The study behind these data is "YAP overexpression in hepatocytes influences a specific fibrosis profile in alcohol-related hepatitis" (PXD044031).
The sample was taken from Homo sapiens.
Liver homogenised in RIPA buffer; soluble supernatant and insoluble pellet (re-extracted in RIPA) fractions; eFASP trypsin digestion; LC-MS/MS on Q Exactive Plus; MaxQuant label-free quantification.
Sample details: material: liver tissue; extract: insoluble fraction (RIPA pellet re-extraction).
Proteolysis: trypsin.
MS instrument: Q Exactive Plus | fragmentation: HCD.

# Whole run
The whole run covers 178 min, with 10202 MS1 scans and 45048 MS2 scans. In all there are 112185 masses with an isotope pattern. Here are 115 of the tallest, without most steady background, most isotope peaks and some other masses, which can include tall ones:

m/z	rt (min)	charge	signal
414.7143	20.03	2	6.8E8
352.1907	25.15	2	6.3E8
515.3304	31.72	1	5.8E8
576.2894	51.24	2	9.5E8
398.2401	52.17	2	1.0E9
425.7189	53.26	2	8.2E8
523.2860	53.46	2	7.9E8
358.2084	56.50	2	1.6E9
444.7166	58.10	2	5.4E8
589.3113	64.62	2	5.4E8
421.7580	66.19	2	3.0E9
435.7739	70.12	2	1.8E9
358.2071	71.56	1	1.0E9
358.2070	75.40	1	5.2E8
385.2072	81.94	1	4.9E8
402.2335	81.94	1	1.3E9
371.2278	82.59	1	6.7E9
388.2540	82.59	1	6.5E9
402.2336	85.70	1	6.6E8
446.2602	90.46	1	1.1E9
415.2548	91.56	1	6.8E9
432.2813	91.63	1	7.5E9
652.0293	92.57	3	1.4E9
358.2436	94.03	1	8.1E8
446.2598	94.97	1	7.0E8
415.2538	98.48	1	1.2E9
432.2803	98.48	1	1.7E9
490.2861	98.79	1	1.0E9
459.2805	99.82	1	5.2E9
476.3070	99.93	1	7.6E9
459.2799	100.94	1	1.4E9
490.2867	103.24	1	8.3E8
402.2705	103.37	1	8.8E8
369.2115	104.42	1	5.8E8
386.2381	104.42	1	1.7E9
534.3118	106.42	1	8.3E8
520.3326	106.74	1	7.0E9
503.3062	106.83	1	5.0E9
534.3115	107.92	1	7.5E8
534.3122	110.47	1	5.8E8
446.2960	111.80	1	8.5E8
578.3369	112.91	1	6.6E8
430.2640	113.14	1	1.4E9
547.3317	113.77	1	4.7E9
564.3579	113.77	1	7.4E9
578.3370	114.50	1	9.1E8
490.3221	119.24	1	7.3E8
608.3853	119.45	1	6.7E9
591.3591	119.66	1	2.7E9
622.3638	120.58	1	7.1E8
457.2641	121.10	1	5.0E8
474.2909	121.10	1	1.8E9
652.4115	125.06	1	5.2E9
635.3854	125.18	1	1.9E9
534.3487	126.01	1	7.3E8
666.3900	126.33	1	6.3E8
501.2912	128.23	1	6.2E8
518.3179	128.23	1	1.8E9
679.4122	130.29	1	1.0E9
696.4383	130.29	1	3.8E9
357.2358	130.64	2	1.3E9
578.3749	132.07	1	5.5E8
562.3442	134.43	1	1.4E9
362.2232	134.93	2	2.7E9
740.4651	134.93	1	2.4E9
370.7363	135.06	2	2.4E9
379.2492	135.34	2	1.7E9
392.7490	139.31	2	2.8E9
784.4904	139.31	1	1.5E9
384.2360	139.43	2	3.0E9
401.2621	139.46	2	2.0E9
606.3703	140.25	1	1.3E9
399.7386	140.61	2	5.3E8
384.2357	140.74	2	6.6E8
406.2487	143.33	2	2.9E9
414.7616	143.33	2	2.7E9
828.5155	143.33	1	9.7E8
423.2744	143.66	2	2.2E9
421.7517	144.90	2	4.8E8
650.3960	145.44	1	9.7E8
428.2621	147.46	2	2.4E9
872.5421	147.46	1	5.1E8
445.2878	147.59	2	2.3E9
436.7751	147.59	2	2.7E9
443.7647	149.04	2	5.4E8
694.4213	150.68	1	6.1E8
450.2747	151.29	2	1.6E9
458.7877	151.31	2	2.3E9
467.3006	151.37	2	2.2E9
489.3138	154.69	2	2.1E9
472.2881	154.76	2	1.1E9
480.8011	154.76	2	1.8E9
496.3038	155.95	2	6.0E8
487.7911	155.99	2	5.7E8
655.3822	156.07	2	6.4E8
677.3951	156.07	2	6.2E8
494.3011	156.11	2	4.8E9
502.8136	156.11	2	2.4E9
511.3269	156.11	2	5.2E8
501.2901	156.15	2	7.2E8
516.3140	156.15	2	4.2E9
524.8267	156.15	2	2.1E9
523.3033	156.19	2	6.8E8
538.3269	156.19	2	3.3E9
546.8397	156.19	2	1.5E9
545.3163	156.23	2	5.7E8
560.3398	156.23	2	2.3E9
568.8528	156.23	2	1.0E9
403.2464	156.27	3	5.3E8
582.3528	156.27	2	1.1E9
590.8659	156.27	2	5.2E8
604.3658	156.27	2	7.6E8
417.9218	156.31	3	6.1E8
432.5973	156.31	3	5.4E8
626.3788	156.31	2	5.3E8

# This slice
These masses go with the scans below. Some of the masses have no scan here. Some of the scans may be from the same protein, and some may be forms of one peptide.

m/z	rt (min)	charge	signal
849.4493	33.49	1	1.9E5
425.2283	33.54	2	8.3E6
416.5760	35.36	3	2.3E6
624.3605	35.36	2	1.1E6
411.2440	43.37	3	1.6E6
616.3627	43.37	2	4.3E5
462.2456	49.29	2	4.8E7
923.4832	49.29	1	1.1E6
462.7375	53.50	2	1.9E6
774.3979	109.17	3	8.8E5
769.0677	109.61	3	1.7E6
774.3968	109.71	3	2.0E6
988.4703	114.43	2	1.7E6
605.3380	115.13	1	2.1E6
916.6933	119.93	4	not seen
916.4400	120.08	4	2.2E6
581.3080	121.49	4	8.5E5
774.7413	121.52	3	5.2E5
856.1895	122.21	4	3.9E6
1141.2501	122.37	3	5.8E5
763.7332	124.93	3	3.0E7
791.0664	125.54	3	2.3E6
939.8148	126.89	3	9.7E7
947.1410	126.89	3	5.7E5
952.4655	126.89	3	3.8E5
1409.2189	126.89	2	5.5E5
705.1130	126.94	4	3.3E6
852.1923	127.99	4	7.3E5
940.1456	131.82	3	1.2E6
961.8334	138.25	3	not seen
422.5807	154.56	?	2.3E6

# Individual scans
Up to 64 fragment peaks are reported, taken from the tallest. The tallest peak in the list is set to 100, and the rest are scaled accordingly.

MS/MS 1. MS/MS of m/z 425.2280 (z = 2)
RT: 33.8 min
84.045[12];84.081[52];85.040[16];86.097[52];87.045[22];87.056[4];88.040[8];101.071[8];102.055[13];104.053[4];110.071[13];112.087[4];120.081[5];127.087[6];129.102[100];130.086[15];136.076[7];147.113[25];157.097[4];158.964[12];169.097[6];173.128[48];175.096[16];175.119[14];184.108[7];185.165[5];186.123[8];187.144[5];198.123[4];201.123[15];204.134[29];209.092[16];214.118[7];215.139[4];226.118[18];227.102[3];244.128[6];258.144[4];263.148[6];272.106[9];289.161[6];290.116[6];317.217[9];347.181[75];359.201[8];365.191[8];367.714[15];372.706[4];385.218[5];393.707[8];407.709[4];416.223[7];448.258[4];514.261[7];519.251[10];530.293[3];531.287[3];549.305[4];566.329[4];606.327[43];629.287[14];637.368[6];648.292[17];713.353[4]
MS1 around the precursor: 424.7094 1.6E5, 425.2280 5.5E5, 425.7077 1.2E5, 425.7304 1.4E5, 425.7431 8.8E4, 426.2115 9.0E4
Peptide call: DKGTMLGK
ID confidence: 99%
Fragment assignments:
ion	m/z
imm. K-NH3	84.081
imm. L/I	86.097
a1+	88.040
imm. M	104.053
y1-H2O+	129.102
y1-NH3+	130.086
y1+	147.113
y2-H2O+	186.123
y2+	204.134
b2-H2O+	226.118
b2-NH3+	227.102
b2+	244.128
internal GTM-H2O	272.106
internal GTM	290.116
y3+	317.217
y7-NH3++	359.201
y7++	367.714
prec-H2O++	416.223
y4+	448.258
y5+	549.305
y6+	606.327

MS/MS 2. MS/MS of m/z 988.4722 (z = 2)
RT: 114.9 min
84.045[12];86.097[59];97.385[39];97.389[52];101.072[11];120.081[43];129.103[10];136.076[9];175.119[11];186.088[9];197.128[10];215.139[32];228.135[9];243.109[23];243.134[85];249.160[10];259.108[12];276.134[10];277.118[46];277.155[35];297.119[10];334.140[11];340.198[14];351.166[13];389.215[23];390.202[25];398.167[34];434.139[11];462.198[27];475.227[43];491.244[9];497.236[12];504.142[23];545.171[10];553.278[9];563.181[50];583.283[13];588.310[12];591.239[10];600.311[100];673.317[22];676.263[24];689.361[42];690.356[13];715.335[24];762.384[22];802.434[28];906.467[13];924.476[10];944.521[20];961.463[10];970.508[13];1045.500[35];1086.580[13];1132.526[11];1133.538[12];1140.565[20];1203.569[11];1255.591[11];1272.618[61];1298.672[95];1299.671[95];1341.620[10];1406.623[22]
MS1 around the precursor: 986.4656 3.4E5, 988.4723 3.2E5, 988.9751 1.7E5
Peptide call: IEFEGQPVDFVDPNKQN
ID confidence: 90%
Fragment assignments:
ion	m/z
imm. E-H2O	84.045
imm. L/I	86.097
imm. Q	101.072
imm. F	120.081
a2+	215.139
y2-H2O+	243.109
b2+	243.134
internal FEG	334.140
internal PNK	340.198
y3+	389.215
b3+	390.202
internal FEGQ	462.198
y5-NH3+	583.283
y5+	600.311
internal PVDFVD	673.317
y6+	715.335
y8+	961.463
y11-NH3+	1255.591
y11+	1272.618

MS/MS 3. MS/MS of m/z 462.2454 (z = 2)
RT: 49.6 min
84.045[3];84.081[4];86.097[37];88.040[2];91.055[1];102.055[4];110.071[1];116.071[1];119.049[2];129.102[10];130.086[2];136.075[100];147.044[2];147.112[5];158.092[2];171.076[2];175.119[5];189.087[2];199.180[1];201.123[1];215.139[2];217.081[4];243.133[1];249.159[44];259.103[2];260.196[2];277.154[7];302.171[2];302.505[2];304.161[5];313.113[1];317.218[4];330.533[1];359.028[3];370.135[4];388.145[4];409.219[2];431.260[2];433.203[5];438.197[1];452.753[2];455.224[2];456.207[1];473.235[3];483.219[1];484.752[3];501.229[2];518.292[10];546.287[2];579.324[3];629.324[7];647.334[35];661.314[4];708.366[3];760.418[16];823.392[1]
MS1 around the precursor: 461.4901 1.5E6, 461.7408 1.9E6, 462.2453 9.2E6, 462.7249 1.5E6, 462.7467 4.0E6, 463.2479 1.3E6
Peptide call: YLESNGIK
ID confidence: 99%
Fragment assignments:
ion	m/z
imm. E-H2O	84.045
imm. K-NH3	84.081
imm. L/I	86.097
imm. E	102.055
y1-H2O+	129.102
y1-NH3+	130.086
imm. Y	136.075
y1+	147.112
internal ES-CO	189.087
internal LE-CO	215.139
internal ES	217.081
internal LE	243.133
a2+	249.159
internal SNG	259.103
y2+	260.196
b2+	277.154
y3+	317.218
internal ESNG	388.145
y4+	431.260
y5+	518.292
y6-H2O+	629.324
y6+	647.334
y7+	760.418

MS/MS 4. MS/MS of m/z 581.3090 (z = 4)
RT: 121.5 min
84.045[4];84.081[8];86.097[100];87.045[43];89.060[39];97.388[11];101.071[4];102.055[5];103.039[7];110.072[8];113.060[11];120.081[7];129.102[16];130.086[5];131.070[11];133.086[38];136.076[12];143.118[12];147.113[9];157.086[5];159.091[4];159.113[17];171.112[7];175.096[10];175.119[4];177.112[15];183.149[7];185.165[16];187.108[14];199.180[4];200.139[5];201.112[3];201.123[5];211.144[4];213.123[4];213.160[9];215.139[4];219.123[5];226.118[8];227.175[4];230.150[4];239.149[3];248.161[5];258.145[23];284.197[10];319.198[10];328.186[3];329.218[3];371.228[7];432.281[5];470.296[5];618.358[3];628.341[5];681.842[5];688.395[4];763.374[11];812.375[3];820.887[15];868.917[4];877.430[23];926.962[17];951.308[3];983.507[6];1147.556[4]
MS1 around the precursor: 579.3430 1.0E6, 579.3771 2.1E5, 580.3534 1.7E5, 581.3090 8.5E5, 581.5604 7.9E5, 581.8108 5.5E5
Peptide call: VSGLLVLDYSKDYNHWLATK
ID confidence: 99%
Fragment assignments:
ion	m/z
imm. K-NH3	84.081
imm. L/I	86.097
imm. H	110.072
y1-H2O+	129.102
y1-NH3+	130.086
imm. Y	136.076
internal GL-CO	143.118
y1+	147.113
imm. W	159.091
a2+	159.113
internal GL	171.112
internal LV-CO	185.165
b2+	187.108
internal LL-CO	199.180
internal LV	213.160
b3-H2O+	226.118
internal LL	227.175
y2-H2O+	230.150
y2+	248.161
internal SGL	258.145
internal GLL	284.197
y3+	319.198
internal VLD	328.186
internal SGLL	371.228
y4+	432.281
b5+	470.296
y5+	618.358
y11++	681.842
y12++	763.374
y13-NH3++	812.375
y13++	820.887
y14-NH3++	868.917
y14++	877.430
y15++	926.962
y16++	983.507
y9+	1147.556

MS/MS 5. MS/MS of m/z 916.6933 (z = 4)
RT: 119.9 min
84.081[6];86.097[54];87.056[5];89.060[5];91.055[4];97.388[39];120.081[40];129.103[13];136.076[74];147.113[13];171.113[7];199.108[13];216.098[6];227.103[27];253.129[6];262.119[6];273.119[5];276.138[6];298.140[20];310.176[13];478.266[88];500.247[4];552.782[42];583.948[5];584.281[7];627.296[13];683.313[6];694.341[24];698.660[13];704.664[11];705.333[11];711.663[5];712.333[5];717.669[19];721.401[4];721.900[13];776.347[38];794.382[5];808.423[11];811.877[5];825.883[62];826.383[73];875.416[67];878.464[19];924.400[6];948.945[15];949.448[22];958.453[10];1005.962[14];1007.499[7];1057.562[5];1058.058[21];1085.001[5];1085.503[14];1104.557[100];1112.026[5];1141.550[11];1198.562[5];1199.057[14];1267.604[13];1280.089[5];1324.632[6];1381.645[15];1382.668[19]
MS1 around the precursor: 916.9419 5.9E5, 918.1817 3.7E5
Peptide call: M[+15.9949]KGYSFGHPSSVAGEVVFNTGLGGYPEAITDPAYK with an M+1 precursor
ID confidence: 98%
Fragment assignments:
ion	m/z
imm. K-NH3	84.081
imm. L/I	86.097
imm. N	87.056
imm. F	120.081
y1-H2O+	129.103
imm. Y	136.076
y1+	147.113
internal VA	171.113
internal PE-CO	199.108
internal NT	216.098
internal PE	227.103
internal FN	262.119
internal NTG	273.119
b2+	276.138
internal PEA	298.140
y2+	310.176
y4+	478.266
y10++	552.782
b17+++	583.948
b17+++ isotope	584.281
internal PEAITD	627.296
b13++	683.313
y6+	694.341
b20+++	704.664
b15++	776.347
b16++	825.883
b16++ isotope	826.383
b17++	875.416
y8+	878.464
b8+	924.400
b18++	948.945
b18++ isotope	949.448
b19++	1005.962
y9+	1007.499
b21++	1085.001
b21++ isotope	1085.503
y10+	1104.557
b22++	1141.550
b24++	1198.562
b24++ isotope	1199.057
y11+	1267.604
b25++	1280.089
y12+	1324.632
y13+	1381.645

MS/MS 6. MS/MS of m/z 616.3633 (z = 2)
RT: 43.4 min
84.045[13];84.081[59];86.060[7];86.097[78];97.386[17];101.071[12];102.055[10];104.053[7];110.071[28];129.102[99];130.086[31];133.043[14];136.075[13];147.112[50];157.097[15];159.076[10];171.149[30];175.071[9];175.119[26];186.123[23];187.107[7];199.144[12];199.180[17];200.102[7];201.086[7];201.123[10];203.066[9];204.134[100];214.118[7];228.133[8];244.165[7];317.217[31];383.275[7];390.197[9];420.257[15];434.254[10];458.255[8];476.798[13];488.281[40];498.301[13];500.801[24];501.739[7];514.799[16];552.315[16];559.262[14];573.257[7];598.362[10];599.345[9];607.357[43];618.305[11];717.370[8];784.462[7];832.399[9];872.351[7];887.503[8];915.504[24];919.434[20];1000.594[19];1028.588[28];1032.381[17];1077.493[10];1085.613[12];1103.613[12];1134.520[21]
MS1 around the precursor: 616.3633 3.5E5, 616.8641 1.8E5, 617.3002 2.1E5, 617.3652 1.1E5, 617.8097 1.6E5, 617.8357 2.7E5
Compared with scan 1, this peptide measures about 382.27 Da heavier. Shared peaks include scan 1's y1+, y2+ and y3+.
Peptide call: IIRDKGTMLGK
ID confidence: 99%
Fragment assignments:
ion	m/z
imm. K-NH3	84.081
imm. L/I	86.097
imm. M	104.053
y1-H2O+	129.102
y1-NH3+	130.086
y1+	147.112
y2-H2O+	186.123
y2-NH3+	187.107
a2+	199.180
y2+	204.134
y3+	317.217
b3+	383.275
b8++	458.255
b4+	498.301
b9++	514.799
prec-H2O++	607.357
b7+	784.462
b8+	915.504
a9+	1000.594
b9+	1028.588
b10+	1085.613
Probable co-eluting peptide: VGGTSDVEVNEK (2+), giving b2+ 157.097, b3+ 214.118, y3+ 390.197, y5+ 618.305, y7+ 832.399, y8+ 919.434, y11+ 1134.520

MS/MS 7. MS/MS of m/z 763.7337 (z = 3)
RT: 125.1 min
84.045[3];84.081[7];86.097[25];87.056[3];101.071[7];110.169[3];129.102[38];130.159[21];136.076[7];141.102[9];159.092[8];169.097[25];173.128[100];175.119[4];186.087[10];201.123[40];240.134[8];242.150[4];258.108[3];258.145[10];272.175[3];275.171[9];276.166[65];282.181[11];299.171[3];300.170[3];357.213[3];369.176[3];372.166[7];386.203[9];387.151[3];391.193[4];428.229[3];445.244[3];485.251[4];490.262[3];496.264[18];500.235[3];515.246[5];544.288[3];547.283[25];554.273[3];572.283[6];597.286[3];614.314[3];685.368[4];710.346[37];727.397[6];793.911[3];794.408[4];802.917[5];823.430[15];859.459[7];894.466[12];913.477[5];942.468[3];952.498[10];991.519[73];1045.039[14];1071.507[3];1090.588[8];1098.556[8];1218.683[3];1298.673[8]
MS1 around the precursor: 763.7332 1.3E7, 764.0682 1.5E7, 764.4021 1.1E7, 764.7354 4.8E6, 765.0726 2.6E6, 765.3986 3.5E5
Peptide call: SLGQWLQEEKVPAIYGVDTR
ID confidence: 99%
Fragment assignments:
ion	m/z
imm. E-H2O	84.045
imm. K-NH3	84.081
imm. L/I	86.097
imm. Q	101.071
imm. Y	136.076
internal PA-CO	141.102
imm. W	159.092
internal PA	169.097
a2+	173.128
y1+	175.119
internal GQ	186.087
b2+	201.123
b3-H2O+	240.134
internal LQ	242.150
internal QE	258.108
b3+	258.145
internal WL-CO	272.175
y2+	276.166
internal PAI	282.181
internal LGQ	299.171
internal WL	300.170
internal EKV	357.213
b4-NH3+	369.176
internal GQW	372.166
b4+	386.203
internal QEE	387.151
y3+	391.193
internal QWL	428.229
internal PAIY	445.244
internal LGQW	485.251
y4+	490.262
y9++	496.264
internal LQEE	500.235
internal QEEK	515.246
a5+	544.288
y5+	547.283
b5-H2O+	554.273
b5+	572.283
b6+	685.368
y6+	710.346
y14-H2O++	793.911
y14-NH3++	794.408
y14++	802.917
y7+	823.430
y15++	859.459
y8+	894.466
b8+	942.468
y16++	952.498
y9+	991.519
y18++	1045.039
b9+	1071.507
y10+	1090.588
y11+	1218.683
b11+	1298.673

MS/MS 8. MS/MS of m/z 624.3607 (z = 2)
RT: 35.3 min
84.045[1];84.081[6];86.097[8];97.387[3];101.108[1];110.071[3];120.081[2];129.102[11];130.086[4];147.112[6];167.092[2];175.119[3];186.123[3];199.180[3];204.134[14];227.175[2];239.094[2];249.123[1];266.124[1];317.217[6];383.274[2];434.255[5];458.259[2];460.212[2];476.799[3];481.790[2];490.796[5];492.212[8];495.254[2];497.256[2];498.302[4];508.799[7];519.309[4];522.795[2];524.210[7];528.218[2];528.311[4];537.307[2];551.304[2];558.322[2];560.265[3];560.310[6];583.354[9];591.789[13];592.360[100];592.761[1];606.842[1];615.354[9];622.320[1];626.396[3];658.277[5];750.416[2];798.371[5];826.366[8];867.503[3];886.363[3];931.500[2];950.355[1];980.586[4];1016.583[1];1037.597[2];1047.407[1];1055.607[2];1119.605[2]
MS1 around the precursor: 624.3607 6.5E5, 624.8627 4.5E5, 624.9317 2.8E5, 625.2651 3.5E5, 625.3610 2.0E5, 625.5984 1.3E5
Compared with scan 6, this peptide measures about 15.99 Da heavier. Shared peaks include scan 6's b3+, b4+, y1+, y2+ and y3+. Shifted by that mass, divided by the ion's charge: that scan's b8+ to 931.500, b9++ to 522.795.
Peptide call: IIRDKGTM[+15.9949]LGK
ID confidence: 99%
Fragment assignments:
ion	m/z
imm. K-NH3	84.081
imm. L/I	86.097
imm. K	101.108
y1-H2O+	129.102
y1-NH3+	130.086
y1+	147.112
y2-H2O+	186.123
a2+	199.180
y2+	204.134
b2+	227.175
y3+	317.217
b3+	383.274
b4+	498.302
b9++	522.795
b10++	551.304
y6-CH4SO+	558.322
prec-CH4SO++	592.360
prec-H2O++	615.354
y6+	622.320
b5+	626.396
y7+	750.416
b8-CH4SO+	867.503
b8+	931.500
b9-CH4SO+	980.586
Probable co-eluting peptide: ERDEAGPAPPC[+57.0215]M[+15.9949]M[+15.9949]HSR (3+), giving y1+ 175.119, b6+ 658.277, b8+ 826.366, y7+ 950.355, y8+ 1047.407

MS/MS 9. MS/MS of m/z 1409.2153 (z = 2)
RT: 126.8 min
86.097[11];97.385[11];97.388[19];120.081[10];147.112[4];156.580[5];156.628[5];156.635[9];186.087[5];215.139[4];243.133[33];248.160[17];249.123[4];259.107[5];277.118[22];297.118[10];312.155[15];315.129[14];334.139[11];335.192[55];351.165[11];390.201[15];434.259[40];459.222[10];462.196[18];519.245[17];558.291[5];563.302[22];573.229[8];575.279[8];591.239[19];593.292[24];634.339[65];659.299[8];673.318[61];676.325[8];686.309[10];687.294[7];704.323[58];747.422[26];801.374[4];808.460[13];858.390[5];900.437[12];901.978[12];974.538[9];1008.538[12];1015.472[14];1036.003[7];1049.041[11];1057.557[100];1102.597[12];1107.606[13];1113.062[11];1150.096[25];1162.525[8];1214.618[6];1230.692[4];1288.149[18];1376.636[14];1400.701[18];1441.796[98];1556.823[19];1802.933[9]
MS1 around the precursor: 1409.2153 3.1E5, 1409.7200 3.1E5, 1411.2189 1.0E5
Relative to scan 2, the neutral mass is about 841.49 Da heavier. Shared peaks include scan 2's b2+ and b3+. Moved by the same mass: that scan's y3+ to 1230.692 (y11+ here), y5+ to 1441.796 (y13+ here), y6+ to 1556.823 (y14+ here).
Peptide call: IEFEGQPVDFVDPNKQNLIAEVSTK
ID confidence: 99%
Fragment assignments:
ion	m/z
imm. L/I	86.097
imm. F	120.081
y1+	147.112
internal GQ	186.087
a2+	215.139
b2+	243.133
y2+	248.160
internal EF-CO	249.123
internal EF-H2O	259.107
internal EF	277.118
internal EGQ-H2O	297.118
internal PVD	312.155
internal EGQ	315.129
internal FEG	334.139
y3+	335.192
b3+	390.201
y4+	434.259
internal PVDF	459.222
internal FEGQ	462.196
b4+	519.245
internal PVDFV	558.291
y5+	563.302
y6+	634.339
internal PVDFVD	673.318
a6+	676.325
b6-H2O+	686.309
b6-NH3+	687.294
b6+	704.323
y7+	747.422
b7+	801.374
b8+	900.437
y16++	901.978
b9+	1015.472
b18++	1036.003
y19-NH3++	1049.041
y19++	1057.557
y10+	1102.597
y21++	1150.096
y22++	1214.618
y11+	1230.692
y23++	1288.149
b12+	1376.636
prec-NH3++	1400.701
y13+	1441.796
y14+	1556.823

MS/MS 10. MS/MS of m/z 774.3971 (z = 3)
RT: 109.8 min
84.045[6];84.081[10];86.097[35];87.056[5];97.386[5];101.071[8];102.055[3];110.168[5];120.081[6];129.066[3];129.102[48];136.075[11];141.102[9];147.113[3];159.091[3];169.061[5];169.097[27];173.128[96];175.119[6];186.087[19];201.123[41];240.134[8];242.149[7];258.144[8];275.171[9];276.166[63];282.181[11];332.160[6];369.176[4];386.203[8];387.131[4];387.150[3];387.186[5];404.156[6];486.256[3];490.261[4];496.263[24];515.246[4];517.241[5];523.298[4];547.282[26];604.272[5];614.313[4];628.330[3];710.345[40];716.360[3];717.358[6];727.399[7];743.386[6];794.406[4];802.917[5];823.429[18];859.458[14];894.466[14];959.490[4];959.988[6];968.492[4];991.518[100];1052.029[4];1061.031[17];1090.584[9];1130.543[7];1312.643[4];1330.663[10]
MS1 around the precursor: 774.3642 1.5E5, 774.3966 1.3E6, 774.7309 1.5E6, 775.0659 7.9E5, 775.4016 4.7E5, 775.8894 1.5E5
Relative to scan 7, the neutral mass is about 31.99 Da heavier. Shared peaks include scan 7's y6+, y7+, y8+, y9+, y9++, y10+, y14++ and y15++. Moved by the same mass, divided by the ion's charge: scan 7's b5+ to 604.272, b6+ to 717.358, b11+ to 1330.663, y16++ to 968.492, y18++ to 1061.031.
Peptide call: SLGQW[+31.9898]LQEEKVPAIYGVDTR
ID confidence: 90%
Fragment assignments:
ion	m/z
imm. E-H2O	84.045
imm. K-NH3	84.081
imm. L/I	86.097
imm. Q	101.071
imm. E	102.055
imm. Y	136.075
internal PA-CO	141.102
imm. W	159.091
internal PA	169.097
a2+	173.128
y1+	175.119
internal GQ	186.087
b2+	201.123
b3-H2O+	240.134
internal LQ	242.149
b3+	258.144
y2+	276.166
internal PAI	282.181
internal W[+31.9898]L	332.160
b4-NH3+	369.176
b4+	386.203
internal QEE	387.150
internal EEK	387.186
internal GQW[+31.9898]	404.156
internal EEKV	486.256
y4+	490.261
y9++	496.263
internal QEEK	515.246
internal LGQW[+31.9898]	517.241
y5+	547.282
b5+	604.272
y6+	710.345
b6+	717.358
y14-NH3++	794.406
y14++	802.917
y7+	823.429
y15++	859.458
y8+	894.466
y16-H2O++	959.490
y16-NH3++	959.988
y16++	968.492
y9+	991.518
y18-H2O++	1052.029
y18++	1061.031
y10+	1090.584
b11-H2O+	1312.643
b11+	1330.663

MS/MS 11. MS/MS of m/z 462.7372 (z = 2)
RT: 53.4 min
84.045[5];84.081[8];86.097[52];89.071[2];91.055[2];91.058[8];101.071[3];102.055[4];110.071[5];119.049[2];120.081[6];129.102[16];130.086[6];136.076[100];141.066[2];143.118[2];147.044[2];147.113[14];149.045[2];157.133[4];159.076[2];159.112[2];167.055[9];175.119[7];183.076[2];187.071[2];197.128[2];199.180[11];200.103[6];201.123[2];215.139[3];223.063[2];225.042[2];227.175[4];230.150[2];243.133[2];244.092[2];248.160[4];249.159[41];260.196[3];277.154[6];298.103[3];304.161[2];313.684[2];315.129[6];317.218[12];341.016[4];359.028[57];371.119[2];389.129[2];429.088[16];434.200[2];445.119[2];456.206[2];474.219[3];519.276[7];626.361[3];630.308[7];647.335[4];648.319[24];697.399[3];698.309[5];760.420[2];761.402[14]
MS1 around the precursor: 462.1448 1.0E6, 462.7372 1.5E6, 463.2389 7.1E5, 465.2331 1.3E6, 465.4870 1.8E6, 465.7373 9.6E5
Relative to scan 3, the neutral mass is about 0.98 Da heavier. The peaks in common include that scan's b2+, y1+, y2+ and y3+. Shifted by that mass: that scan's y5+ to 519.276, y6+ to 648.319, y7+ to 761.402.
Peptide call: YLESN[+0.9840]GIK
ID confidence: 98%
Fragment assignments:
ion	m/z
imm. E-H2O	84.045
imm. K-NH3	84.081
imm. L/I	86.097
imm. E	102.055
y1-H2O+	129.102
y1-NH3+	130.086
imm. Y	136.076
y1+	147.113
internal LE-CO	215.139
internal LE	243.133
a2+	249.159
y2+	260.196
b2+	277.154
y3+	317.218
internal ESN[+0.9840]G	389.129
y5+	519.276
y6-H2O+	630.308
y6+	648.319
y7+	761.402

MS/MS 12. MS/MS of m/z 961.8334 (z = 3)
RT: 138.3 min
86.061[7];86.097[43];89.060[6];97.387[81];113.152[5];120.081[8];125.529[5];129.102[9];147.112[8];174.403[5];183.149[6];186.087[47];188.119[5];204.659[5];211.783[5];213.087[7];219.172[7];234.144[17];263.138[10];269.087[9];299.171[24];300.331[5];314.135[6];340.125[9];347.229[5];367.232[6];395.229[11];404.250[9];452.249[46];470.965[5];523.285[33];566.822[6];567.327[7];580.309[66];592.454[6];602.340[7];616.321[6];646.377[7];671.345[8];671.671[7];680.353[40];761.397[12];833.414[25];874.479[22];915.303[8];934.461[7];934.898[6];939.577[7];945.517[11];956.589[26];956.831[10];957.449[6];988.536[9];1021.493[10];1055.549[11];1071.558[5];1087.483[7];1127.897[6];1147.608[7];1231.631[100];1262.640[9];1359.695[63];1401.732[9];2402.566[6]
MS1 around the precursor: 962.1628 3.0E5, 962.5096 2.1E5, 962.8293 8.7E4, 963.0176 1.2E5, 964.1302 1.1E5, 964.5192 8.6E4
Peptide call: GQILTM[+15.9949]ANPIIGNGGAPDTTALDELGLSK
ID confidence: 99%
Fragment assignments:
ion	m/z
imm. L/I	86.097
y1-H2O+	129.102
y1+	147.112
b2+	186.087
y2+	234.144
b3+	299.171
internal PDT	314.135
y3+	347.229
b4-NH3+	395.229
y4+	404.250
y6+	646.377
y13-H2O++	671.345
y13++	680.353
y7+	761.397
y8+	874.479
y9+	945.517
b10+	1055.549
y11+	1147.608
y12+	1262.640
y13+	1359.695

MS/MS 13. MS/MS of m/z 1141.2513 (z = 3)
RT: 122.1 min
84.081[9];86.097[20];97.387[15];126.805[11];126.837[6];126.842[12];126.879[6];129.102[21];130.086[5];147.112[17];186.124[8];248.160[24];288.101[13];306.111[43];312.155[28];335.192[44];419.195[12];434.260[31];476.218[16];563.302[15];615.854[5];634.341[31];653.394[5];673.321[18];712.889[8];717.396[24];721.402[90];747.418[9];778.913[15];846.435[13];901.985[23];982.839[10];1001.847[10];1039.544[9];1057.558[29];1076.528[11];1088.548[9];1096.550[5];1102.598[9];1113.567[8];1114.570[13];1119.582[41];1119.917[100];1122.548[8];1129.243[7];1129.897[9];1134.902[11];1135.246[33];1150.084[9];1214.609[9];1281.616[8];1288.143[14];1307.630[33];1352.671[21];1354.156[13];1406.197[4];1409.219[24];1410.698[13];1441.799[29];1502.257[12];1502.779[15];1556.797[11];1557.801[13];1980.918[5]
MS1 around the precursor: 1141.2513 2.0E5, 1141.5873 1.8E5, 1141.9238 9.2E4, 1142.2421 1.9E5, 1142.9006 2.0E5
Peptide call: GTM[+15.9949]LGKIEFEGQPVDFVDPNKQNLIAEVSTK with an M+1 precursor
ID confidence: 99%
Fragment assignments:
ion	m/z
imm. K-NH3	84.081
imm. L/I	86.097
y1-H2O+	129.102
y1-NH3+	130.086
y1+	147.112
internal GK	186.124
y2+	248.160
b3-H2O+	288.101
b3+	306.111
internal PVD	312.155
y3+	335.192
b4+	419.195
y4+	434.260
b5+	476.218
y5+	563.302
y11++	615.854
y6+	634.341
b7-CH4SO+	653.394
internal PVDFVD	673.321
y13-NH3++	712.889
b7+	717.396
y13++	721.402
y7+	747.418
y14++	778.913
b8+	846.435
y16++	901.985
y19++	1057.558
y10+	1102.598
prec-CH4SO+++	1119.582
prec-CH4SO+++ isotope	1119.917
b10+	1122.548
prec-H2O+++	1134.902
prec-NH3+++	1135.246
y21++	1150.084
y22++	1214.609
y23++	1288.143
b12+	1307.630
y24++	1352.671
y25++	1409.219
y13+	1441.799

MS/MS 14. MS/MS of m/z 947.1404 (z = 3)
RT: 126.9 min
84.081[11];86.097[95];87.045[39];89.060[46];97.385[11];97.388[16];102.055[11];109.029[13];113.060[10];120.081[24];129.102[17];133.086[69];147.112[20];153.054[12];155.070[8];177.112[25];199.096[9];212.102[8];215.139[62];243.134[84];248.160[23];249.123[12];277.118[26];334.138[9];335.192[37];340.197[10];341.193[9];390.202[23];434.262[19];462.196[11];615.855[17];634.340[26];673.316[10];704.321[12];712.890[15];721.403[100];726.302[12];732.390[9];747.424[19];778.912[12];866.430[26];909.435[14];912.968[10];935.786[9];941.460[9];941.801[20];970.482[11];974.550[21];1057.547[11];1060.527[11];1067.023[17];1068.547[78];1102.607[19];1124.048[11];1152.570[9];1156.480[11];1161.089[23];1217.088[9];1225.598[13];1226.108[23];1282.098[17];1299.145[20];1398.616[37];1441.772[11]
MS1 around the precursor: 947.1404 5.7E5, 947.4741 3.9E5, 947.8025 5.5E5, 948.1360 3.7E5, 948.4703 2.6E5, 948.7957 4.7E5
Against scan 9, this peptide measures about 21.98 Da heavier. Recurring here: scan 9's b6+, y1+, y2+, y3+, y4+, y6+, y7+ and y10+. Shifted by that mass, divided by the ion's charge: scan 9's b12+ to 1398.616, y19++ to 1068.547, y21++ to 1161.089, y23++ to 1299.145.
Peptide call: IEFEGQPVDFVDPNKQNLIAEVSTK, carrying a sodium ion in place of a proton (+21.982 Da) at an undetermined site
ID confidence: 90%
Fragment assignments:
ion	m/z
imm. K-NH3	84.081
imm. L/I	86.097
imm. E	102.055
imm. F	120.081
y1-H2O+	129.102
y1+	147.112
internal PN	212.102
a2+	215.139
b2+	243.134
y2+	248.160
internal EF-CO	249.123
internal EF	277.118
internal FEG	334.138
y3+	335.192
internal PNK	340.197
b3+	390.202
y4+	434.262
internal FEGQ	462.196
y11++	615.855
y6+	634.340
b6+	704.321
y13-NH3++	712.890
y13++	721.403
y7+	747.424
y14++	778.912
y23+++	866.430
prec-NH3+++	941.460
prec-NH3+++ isotope	941.801
y17++	970.482
y9+	974.550
y19++	1068.547
y10+	1102.607
y21-NH3++	1152.570
y21++	1161.089
y22-NH3++	1217.088
y23++	1299.145
b12+	1398.616

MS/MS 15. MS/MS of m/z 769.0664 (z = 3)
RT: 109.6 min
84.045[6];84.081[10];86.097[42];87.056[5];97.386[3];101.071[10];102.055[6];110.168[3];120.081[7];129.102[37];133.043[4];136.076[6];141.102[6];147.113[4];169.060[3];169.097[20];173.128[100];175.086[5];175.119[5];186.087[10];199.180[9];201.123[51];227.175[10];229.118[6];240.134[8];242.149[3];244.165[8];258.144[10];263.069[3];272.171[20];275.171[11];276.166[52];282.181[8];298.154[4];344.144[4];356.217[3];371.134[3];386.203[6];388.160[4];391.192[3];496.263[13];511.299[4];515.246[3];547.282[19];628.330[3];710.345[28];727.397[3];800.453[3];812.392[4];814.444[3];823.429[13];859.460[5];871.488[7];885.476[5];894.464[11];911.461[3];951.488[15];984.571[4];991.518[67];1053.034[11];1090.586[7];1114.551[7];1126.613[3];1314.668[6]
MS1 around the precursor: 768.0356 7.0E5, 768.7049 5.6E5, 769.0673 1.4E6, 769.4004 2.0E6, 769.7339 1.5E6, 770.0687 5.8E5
Against scan 7, the neutral mass is about 16.00 Da heavier. The peaks in common include that scan's y5+, y6+, y7+, y8+, y9+, y9++, y10+ and y15++. Shifted by that mass, divided by the ion's charge: scan 7's b11+ to 1314.668, y18++ to 1053.034.
Peptide call: SLGQW[+15.9949]LQEEKVPAIYGVDTR
ID confidence: 90%
Fragment assignments:
ion	m/z
imm. E-H2O	84.045
imm. K-NH3	84.081
imm. L/I	86.097
imm. Q	101.071
imm. E	102.055
imm. Y	136.076
internal PA-CO	141.102
internal PA	169.097
a2+	173.128
y1+	175.119
internal GQ	186.087
b2+	201.123
b3-H2O+	240.134
internal LQ	242.149
b3+	258.144
y2+	276.166
internal PAI	282.181
b4+	386.203
internal GQW[+15.9949]	388.160
y3+	391.192
y9++	496.263
internal QEEK	515.246
y5+	547.282
y6+	710.345
b7-NH3+	812.392
y7+	823.429
y15++	859.460
y8+	894.464
y16-H2O++	951.488
y9+	991.518
y18++	1053.034
y10+	1090.586
b11+	1314.668

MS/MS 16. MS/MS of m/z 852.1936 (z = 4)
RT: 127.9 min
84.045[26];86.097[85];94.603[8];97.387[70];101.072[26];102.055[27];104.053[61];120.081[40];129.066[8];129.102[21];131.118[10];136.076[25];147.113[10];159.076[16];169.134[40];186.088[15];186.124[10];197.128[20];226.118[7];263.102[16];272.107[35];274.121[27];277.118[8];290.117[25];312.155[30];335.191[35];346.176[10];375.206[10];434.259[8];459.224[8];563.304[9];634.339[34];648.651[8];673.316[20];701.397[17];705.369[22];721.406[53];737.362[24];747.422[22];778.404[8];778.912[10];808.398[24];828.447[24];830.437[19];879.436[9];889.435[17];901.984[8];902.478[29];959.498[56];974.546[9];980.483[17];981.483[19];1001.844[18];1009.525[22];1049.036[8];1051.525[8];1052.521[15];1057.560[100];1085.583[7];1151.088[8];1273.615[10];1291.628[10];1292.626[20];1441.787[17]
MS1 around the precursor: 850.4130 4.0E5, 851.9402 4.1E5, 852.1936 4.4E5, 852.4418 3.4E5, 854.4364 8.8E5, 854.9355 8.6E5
Peptide call: GTMLGKIEFEGQPVDFVDPNKQNLIAEVSTK with an M+1 precursor
ID confidence: 98%
Fragment assignments:
ion	m/z
imm. E-H2O	84.045
imm. L/I	86.097
imm. Q	101.072
imm. E	102.055
imm. M	104.053
imm. F	120.081
y1-H2O+	129.102
y1+	147.113
b2+	159.076
internal PV-CO	169.134
internal GQ	186.088
internal GK	186.124
internal PV	197.128
internal QP	226.118
internal DF	263.102
b3-H2O+	272.107
internal EF	277.118
b3+	290.117
internal PVD	312.155
y3+	335.191
internal TML	346.176
y4+	434.259
internal PVDF	459.224
y5+	563.304
y6+	634.339
internal PVDFVD	673.316
b7+	701.397
y19+++	705.369
y13++	721.406
y7+	747.422
y14++	778.912
y15++	828.447
b8+	830.437
y16++	901.984
y16++ isotope	902.478
y17++	959.498
y9+	974.546
y19-NH3++	1049.036
y19++	1057.560
y10-NH3+	1085.583
b12-H2O+	1273.615
b12+	1291.628
b12+ isotope	1292.626
y13+	1441.787

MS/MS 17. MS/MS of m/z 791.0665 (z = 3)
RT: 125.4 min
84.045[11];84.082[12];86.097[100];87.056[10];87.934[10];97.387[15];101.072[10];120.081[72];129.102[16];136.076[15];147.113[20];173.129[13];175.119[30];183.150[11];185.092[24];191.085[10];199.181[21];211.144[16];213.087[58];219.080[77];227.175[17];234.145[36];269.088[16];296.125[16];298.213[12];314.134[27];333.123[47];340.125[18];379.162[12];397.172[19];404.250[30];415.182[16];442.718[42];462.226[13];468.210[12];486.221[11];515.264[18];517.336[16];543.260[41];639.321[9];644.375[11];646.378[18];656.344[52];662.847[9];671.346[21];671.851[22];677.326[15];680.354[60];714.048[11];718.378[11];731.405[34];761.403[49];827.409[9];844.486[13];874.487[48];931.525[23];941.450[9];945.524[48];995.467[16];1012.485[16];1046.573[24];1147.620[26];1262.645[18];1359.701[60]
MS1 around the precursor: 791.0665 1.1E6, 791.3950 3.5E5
Compared with scan 12, this peptide measures about 512.30 Da lighter. Recurring here: scan 12's y6+, y7+, y8+, y9+, y11+, y12+, y13+ and y13++. Moved by the same mass: that scan's b10+ to 543.260 (b5+ here).
Peptide call: M[+15.9949]ANPIIGNGGAPDTTALDELGLSK
ID confidence: 99%
Fragment assignments:
ion	m/z
imm. E-H2O	84.045
imm. K-NH3	84.082
imm. L/I	86.097
imm. N	87.056
y1-H2O+	129.102
y1+	147.113
internal PI-CO	183.150
internal PD-CO	185.092
a2+	191.085
internal II-CO	199.181
internal PI	211.144
internal PD	213.087
b2+	219.080
internal II	227.175
y2+	234.145
internal PDT-H2O	296.125
internal PDT	314.134
b3+	333.123
y4+	404.250
internal PDTT	415.182
internal PDTTA	486.221
a5+	515.264
y5+	517.336
b5+	543.260
b6-NH3+	639.321
y6+	646.378
b6+	656.344
y13-H2O++	671.346
y13-H2O++ isotope	671.851
y13++	680.354
y22+++	718.378
y7+	761.403
b8+	827.409
y8+	874.487
b10+	941.450
y9+	945.524
b11-NH3+	995.467
b11+	1012.485
y10+	1046.573
y11+	1147.620
y12+	1262.645
y13+	1359.701

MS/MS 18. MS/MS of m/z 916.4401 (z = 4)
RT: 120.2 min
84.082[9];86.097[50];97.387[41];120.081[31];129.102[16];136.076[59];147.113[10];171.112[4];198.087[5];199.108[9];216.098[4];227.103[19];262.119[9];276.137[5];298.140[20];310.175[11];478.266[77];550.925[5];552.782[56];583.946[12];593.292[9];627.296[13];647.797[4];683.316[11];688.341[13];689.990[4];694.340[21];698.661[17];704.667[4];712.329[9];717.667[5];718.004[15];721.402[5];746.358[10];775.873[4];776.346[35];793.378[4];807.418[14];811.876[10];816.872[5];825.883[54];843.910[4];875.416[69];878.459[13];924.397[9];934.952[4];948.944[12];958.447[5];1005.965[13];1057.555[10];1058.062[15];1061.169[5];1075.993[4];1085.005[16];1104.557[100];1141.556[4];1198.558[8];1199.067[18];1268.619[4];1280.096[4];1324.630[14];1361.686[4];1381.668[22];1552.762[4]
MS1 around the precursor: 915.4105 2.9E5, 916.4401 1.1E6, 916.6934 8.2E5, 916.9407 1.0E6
Peptide call: M[+15.9949]KGYSFGHPSSVAGEVVFNTGLGGYPEAITDPAYK
ID confidence: 99%
Fragment assignments:
ion	m/z
imm. K-NH3	84.082
imm. L/I	86.097
imm. F	120.081
y1-H2O+	129.102
imm. Y	136.076
y1+	147.113
internal VA	171.112
internal NT-H2O	198.087
internal PE-CO	199.108
internal NT	216.098
internal PE	227.103
internal FN	262.119
b2+	276.137
internal PEA	298.140
y2+	310.175
y4+	478.266
b16+++	550.925
y10++	552.782
b17+++	583.946
y5+	593.292
internal PEAITD	627.296
b12++	647.797
b13++	683.316
y6+	694.340
b20+++	704.667
b15++	776.346
y7+	807.418
b16-H2O++	816.872
b16++	825.883
b17++	875.416
y8+	878.459
b8+	924.397
b18++	948.944
b19++	1005.965
b21-H2O++	1075.993
b21++	1085.005
y10+	1104.557
b22++	1141.556
b24++	1198.558
b24++ isotope	1199.067
b25++	1280.096
y12+	1324.630
y13+	1381.668

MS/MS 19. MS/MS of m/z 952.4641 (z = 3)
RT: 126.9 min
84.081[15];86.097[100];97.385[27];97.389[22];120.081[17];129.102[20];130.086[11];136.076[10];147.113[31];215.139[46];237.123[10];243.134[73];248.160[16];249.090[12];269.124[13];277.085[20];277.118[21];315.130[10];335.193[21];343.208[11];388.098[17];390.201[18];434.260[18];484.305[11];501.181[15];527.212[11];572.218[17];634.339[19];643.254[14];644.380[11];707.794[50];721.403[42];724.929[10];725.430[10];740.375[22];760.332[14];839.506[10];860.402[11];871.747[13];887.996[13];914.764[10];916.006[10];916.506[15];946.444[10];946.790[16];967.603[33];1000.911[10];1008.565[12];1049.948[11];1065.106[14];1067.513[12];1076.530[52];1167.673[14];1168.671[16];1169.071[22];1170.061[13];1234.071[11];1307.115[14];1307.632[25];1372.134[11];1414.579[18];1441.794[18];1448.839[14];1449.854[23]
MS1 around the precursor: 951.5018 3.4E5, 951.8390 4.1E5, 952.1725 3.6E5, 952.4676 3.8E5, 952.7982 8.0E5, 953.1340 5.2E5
Peptide call: IEFEGQPVDFVDPNKQNLIAEVSTK, carrying a calcium ion in place of two protons (+37.947 Da) at an undetermined site
ID confidence: 40%
Fragment assignments:
ion	m/z
imm. K-NH3	84.081
imm. L/I	86.097
imm. F	120.081
y1-H2O+	129.102
y1-NH3+	130.086
y1+	147.113
a2+	215.139
b2+	243.134
y2+	248.160
internal EF	277.118
internal EGQ	315.130
y3+	335.193
b3+	390.201
y4+	434.260
y6+	634.339
y13++	721.403
y23+++	871.747
y24+++	914.764
prec-NH3+++	946.790
y19++	1076.530
y21++	1169.071
y23++	1307.115
b12+	1414.579
y13+	1441.794

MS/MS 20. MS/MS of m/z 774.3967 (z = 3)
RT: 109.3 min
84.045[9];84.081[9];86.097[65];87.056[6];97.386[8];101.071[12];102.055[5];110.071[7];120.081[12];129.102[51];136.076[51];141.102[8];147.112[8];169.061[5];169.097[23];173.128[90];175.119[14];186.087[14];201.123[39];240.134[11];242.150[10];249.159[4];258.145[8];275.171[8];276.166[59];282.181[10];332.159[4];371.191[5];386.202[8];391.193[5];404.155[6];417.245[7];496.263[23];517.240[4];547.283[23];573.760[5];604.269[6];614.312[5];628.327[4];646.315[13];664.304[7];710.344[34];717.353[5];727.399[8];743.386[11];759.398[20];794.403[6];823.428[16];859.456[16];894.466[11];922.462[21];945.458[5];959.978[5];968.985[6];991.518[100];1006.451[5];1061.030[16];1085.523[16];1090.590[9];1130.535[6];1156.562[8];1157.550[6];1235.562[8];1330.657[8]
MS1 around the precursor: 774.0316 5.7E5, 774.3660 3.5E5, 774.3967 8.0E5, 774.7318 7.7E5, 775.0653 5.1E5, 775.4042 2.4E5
The same precursor as scan 10. Recurring here: that scan's y6+, y7+, y8+, y9+, y9++, y10+, y15++ and y18++.
Peptide call: SLGQW[+31.9898]LQEEKVPAIYGVDTR
ID confidence: 90%
Fragment assignments:
ion	m/z
imm. E-H2O	84.045
imm. K-NH3	84.081
imm. L/I	86.097
imm. Q	101.071
imm. E	102.055
imm. Y	136.076
internal PA-CO	141.102
internal PA	169.097
a2+	173.128
y1+	175.119
internal GQ	186.087
b2+	201.123
b3-H2O+	240.134
internal LQ	242.150
b3+	258.145
y2+	276.166
internal PAI	282.181
internal W[+31.9898]L	332.159
internal LQE	371.191
b4+	386.202
y3+	391.193
internal GQW[+31.9898]	404.155
y9++	496.263
internal LGQW[+31.9898]	517.240
y5+	547.283
b5+	604.269
y6+	710.344
b6+	717.353
y14-NH3++	794.403
y7+	823.428
y15++	859.456
y8+	894.466
y16-NH3++	959.978
y9+	991.518
y18++	1061.030
y10+	1090.590
b11+	1330.657

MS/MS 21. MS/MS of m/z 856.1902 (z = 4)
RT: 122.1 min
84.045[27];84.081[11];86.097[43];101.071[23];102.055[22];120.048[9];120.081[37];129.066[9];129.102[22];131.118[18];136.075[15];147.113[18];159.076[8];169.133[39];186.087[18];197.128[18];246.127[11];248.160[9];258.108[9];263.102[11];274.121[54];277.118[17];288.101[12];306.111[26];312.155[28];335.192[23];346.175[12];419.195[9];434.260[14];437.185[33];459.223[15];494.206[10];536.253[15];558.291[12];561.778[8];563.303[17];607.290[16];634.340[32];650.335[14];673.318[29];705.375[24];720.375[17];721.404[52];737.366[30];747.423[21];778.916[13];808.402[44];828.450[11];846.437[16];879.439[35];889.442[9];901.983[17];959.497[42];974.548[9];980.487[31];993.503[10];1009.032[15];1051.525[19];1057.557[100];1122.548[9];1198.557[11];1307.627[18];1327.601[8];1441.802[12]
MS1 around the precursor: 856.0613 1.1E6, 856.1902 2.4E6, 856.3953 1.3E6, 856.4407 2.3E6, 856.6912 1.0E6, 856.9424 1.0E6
Peptide call: GTM[+15.9949]LGKIEFEGQPVDFVDPNKQNLIAEVSTK with an M+1 precursor
ID confidence: 99%
Fragment assignments:
ion	m/z
imm. E-H2O	84.045
imm. K-NH3	84.081
imm. L/I	86.097
imm. Q	101.071
imm. E	102.055
imm. F	120.081
y1-H2O+	129.102
y1+	147.113
b2+	159.076
internal PV-CO	169.133
internal GQ	186.087
internal PV	197.128
y2+	248.160
internal DF	263.102
internal EF	277.118
b3-H2O+	288.101
b3+	306.111
internal PVD	312.155
y3+	335.192
b4+	419.195
y4+	434.260
internal PVDF	459.223
internal PVDFV	558.291
b10++	561.778
y5+	563.303
y6+	634.340
internal PVDFVD	673.318
y19+++	705.375
y13++	721.404
y7+	747.423
y14++	778.916
y15++	828.450
b8+	846.437
y16++	901.983
y17++	959.497
y9+	974.548
b9+	993.503
y18++	1009.032
y19++	1057.557
b10+	1122.548
b12+	1307.627
y13+	1441.802

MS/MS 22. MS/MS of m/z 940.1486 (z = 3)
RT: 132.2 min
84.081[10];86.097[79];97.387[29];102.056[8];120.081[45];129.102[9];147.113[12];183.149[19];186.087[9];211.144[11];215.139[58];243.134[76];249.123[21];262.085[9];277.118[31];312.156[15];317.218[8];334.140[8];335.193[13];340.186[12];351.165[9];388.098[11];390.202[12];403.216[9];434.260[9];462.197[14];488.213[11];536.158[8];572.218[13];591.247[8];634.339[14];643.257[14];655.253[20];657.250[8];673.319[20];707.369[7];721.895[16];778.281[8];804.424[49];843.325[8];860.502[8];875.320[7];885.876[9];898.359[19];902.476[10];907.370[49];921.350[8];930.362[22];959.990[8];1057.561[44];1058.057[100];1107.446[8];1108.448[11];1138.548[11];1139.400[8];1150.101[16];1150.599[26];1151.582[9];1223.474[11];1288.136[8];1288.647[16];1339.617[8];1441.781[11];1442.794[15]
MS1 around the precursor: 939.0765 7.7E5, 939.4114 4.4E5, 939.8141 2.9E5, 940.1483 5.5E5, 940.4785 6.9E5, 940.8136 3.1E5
Relative to scan 9, this peptide measures about 1.01 Da heavier. Shared peaks include scan 9's b2+, b3+, y1+, y3+, y4+ and y6+. Moved by the same mass, divided by the ion's charge: that scan's y13+ to 1442.794, y16++ to 902.476, y19++ to 1058.057, y21++ to 1150.599, y23++ to 1288.647.
Peptide call: IEFEGQPVDFVDPNKQN[+0.9840]LIAEVSTK
ID confidence: 50%
Competing matches: IEFEGQPVDFVDPN[+0.9840]KQNLIAEVSTK [35%]; IEFEGQPVDFVDPNKQ[+0.9840]NLIAEVSTK [15%]
The peaks do not settle the modification site.
Fragment assignments (top candidate):
ion	m/z
imm. K-NH3	84.081
imm. L/I	86.097
imm. E	102.056
imm. F	120.081
y1-H2O+	129.102
y1+	147.113
internal GQ	186.087
a2+	215.139
b2+	243.134
internal EF-CO	249.123
internal EF	277.118
internal PVD	312.156
internal FEG	334.140
y3+	335.193
b3+	390.202
y4+	434.260
internal FEGQ	462.197
y6+	634.339
internal PVDFVD	673.319
y13++	721.895
y8+	860.502
y16++	902.476
y17++	959.990
y19++	1058.057
y21++	1150.599
y23++	1288.647
y13+	1442.794

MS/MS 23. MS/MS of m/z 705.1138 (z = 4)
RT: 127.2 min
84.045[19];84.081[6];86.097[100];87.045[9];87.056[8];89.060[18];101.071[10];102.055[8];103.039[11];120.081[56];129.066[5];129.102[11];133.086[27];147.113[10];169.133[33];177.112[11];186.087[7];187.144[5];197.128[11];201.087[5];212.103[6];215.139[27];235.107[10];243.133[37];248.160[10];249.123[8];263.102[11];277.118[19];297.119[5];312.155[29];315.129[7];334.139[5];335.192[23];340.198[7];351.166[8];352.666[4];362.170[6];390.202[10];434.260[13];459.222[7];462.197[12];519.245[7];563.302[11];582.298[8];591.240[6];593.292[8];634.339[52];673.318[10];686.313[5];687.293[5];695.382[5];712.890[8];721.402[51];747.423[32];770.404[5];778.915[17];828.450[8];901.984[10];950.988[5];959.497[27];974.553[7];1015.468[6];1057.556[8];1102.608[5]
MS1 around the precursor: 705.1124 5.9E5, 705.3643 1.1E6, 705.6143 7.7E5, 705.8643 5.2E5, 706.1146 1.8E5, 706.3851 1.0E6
Same neutral mass as scan 9, at another charge and at about the same time. The peaks in common include scan 9's y3+, y4+, y5+, y6+, y7+, y10+, y16++ and y19++.
Peptide call: IEFEGQPVDFVDPNKQNLIAEVSTK
ID confidence: 99%
Fragment assignments:
ion	m/z
imm. E-H2O	84.045
imm. K-NH3	84.081
imm. L/I	86.097
imm. N	87.056
imm. Q	101.071
imm. E	102.055
imm. F	120.081
y1-H2O+	129.102
y1+	147.113
internal PV-CO	169.133
internal GQ	186.087
internal PV	197.128
internal AE	201.087
internal PN	212.103
a2+	215.139
internal DF-CO	235.107
b2+	243.133
y2+	248.160
internal EF-CO	249.123
internal DF	263.102
internal EF	277.118
internal EGQ-H2O	297.119
internal PVD	312.155
internal EGQ	315.129
internal FEG	334.139
y3+	335.192
internal PNK	340.198
internal VDF	362.170
b3+	390.202
y4+	434.260
internal PVDF	459.222
internal FEGQ	462.197
b4+	519.245
y5+	563.302
internal PNKQN	582.298
y6+	634.339
internal PVDFVD	673.318
b6-H2O+	686.313
b6-NH3+	687.293
internal PNKQNL	695.382
y13-NH3++	712.890
y13++	721.402
y7+	747.423
y14-NH3++	770.404
y14++	778.915
y15++	828.450
y16++	901.984
y17-NH3++	950.988
y17++	959.497
y9+	974.553
b9+	1015.468
y19++	1057.556
y10+	1102.608

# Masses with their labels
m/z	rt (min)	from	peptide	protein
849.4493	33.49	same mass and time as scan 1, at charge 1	DKGTMLGK	CPS1
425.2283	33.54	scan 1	DKGTMLGK	CPS1
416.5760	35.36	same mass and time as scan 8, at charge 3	IIRDKGTM[+15.9949]LGK	CPS1
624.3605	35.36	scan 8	IIRDKGTM[+15.9949]LGK	CPS1
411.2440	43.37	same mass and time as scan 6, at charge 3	IIRDKGTMLGK	CPS1
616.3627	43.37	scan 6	IIRDKGTMLGK	CPS1
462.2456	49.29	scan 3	YLESNGIK	CPS1
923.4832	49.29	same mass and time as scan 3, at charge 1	YLESNGIK	CPS1
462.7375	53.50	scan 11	YLESN[+0.9840]GIK	CPS1
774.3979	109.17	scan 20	SLGQW[+31.9898]LQEEKVPAIYGVDTR	CPS1
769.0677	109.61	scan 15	SLGQW[+15.9949]LQEEKVPAIYGVDTR	CPS1
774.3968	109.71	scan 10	SLGQW[+31.9898]LQEEKVPAIYGVDTR	CPS1
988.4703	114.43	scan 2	IEFEGQPVDFVDPNKQN	CPS1
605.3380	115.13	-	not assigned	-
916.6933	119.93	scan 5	M[+15.9949]KGYSFGHPSSVAGEVVFNTGLGGYPEAITDPAYK with an M+1 precursor	CPS1
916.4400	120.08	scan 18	M[+15.9949]KGYSFGHPSSVAGEVVFNTGLGGYPEAITDPAYK	CPS1
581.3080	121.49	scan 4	VSGLLVLDYSKDYNHWLATK	CPS1
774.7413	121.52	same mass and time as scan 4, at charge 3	VSGLLVLDYSKDYNHWLATK	CPS1
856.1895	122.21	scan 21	GTM[+15.9949]LGKIEFEGQPVDFVDPNKQNLIAEVSTK with an M+1 precursor	CPS1
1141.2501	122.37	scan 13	GTM[+15.9949]LGKIEFEGQPVDFVDPNKQNLIAEVSTK with an M+1 precursor	CPS1
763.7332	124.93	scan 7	SLGQWLQEEKVPAIYGVDTR	CPS1
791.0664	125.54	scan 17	M[+15.9949]ANPIIGNGGAPDTTALDELGLSK	CPS1
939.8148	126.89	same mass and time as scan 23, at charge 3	IEFEGQPVDFVDPNKQNLIAEVSTK	CPS1
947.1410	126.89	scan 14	IEFEGQPVDFVDPNKQNLIAEVSTK with a sodium ion in place of a proton (+21.982 Da) (unlocalised)	CPS1
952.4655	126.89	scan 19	IEFEGQPVDFVDPNKQNLIAEVSTK with a calcium ion in place of two protons (+37.947 Da) (unlocalised) (only a guess)	CPS1, if the peptide is right
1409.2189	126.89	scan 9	IEFEGQPVDFVDPNKQNLIAEVSTK	CPS1
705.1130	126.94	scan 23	IEFEGQPVDFVDPNKQNLIAEVSTK	CPS1
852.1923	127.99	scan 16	GTMLGKIEFEGQPVDFVDPNKQNLIAEVSTK with an M+1 precursor	CPS1
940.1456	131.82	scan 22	IEFEGQPVDFVDPNKQN[+0.9840]LIAEVSTK (site uncertain)	CPS1
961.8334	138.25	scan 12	GQILTM[+15.9949]ANPIIGNGGAPDTTALDELGLSK	CPS1
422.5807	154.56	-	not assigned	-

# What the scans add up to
- Scans 1, 2, 3, 4, 5, 6, 7, 8, 9, 10, 11, 12, 13, 14, 15, 16, 17, 18, 20, 21, 22 and 23: 11 peptides of Carbamoyl-phosphate synthase [ammonia], mitochondrial (CPS1, P31327). These scans cover residues 56-167 and 172-207 of its 1500 residues. Scan 19 may belong here too.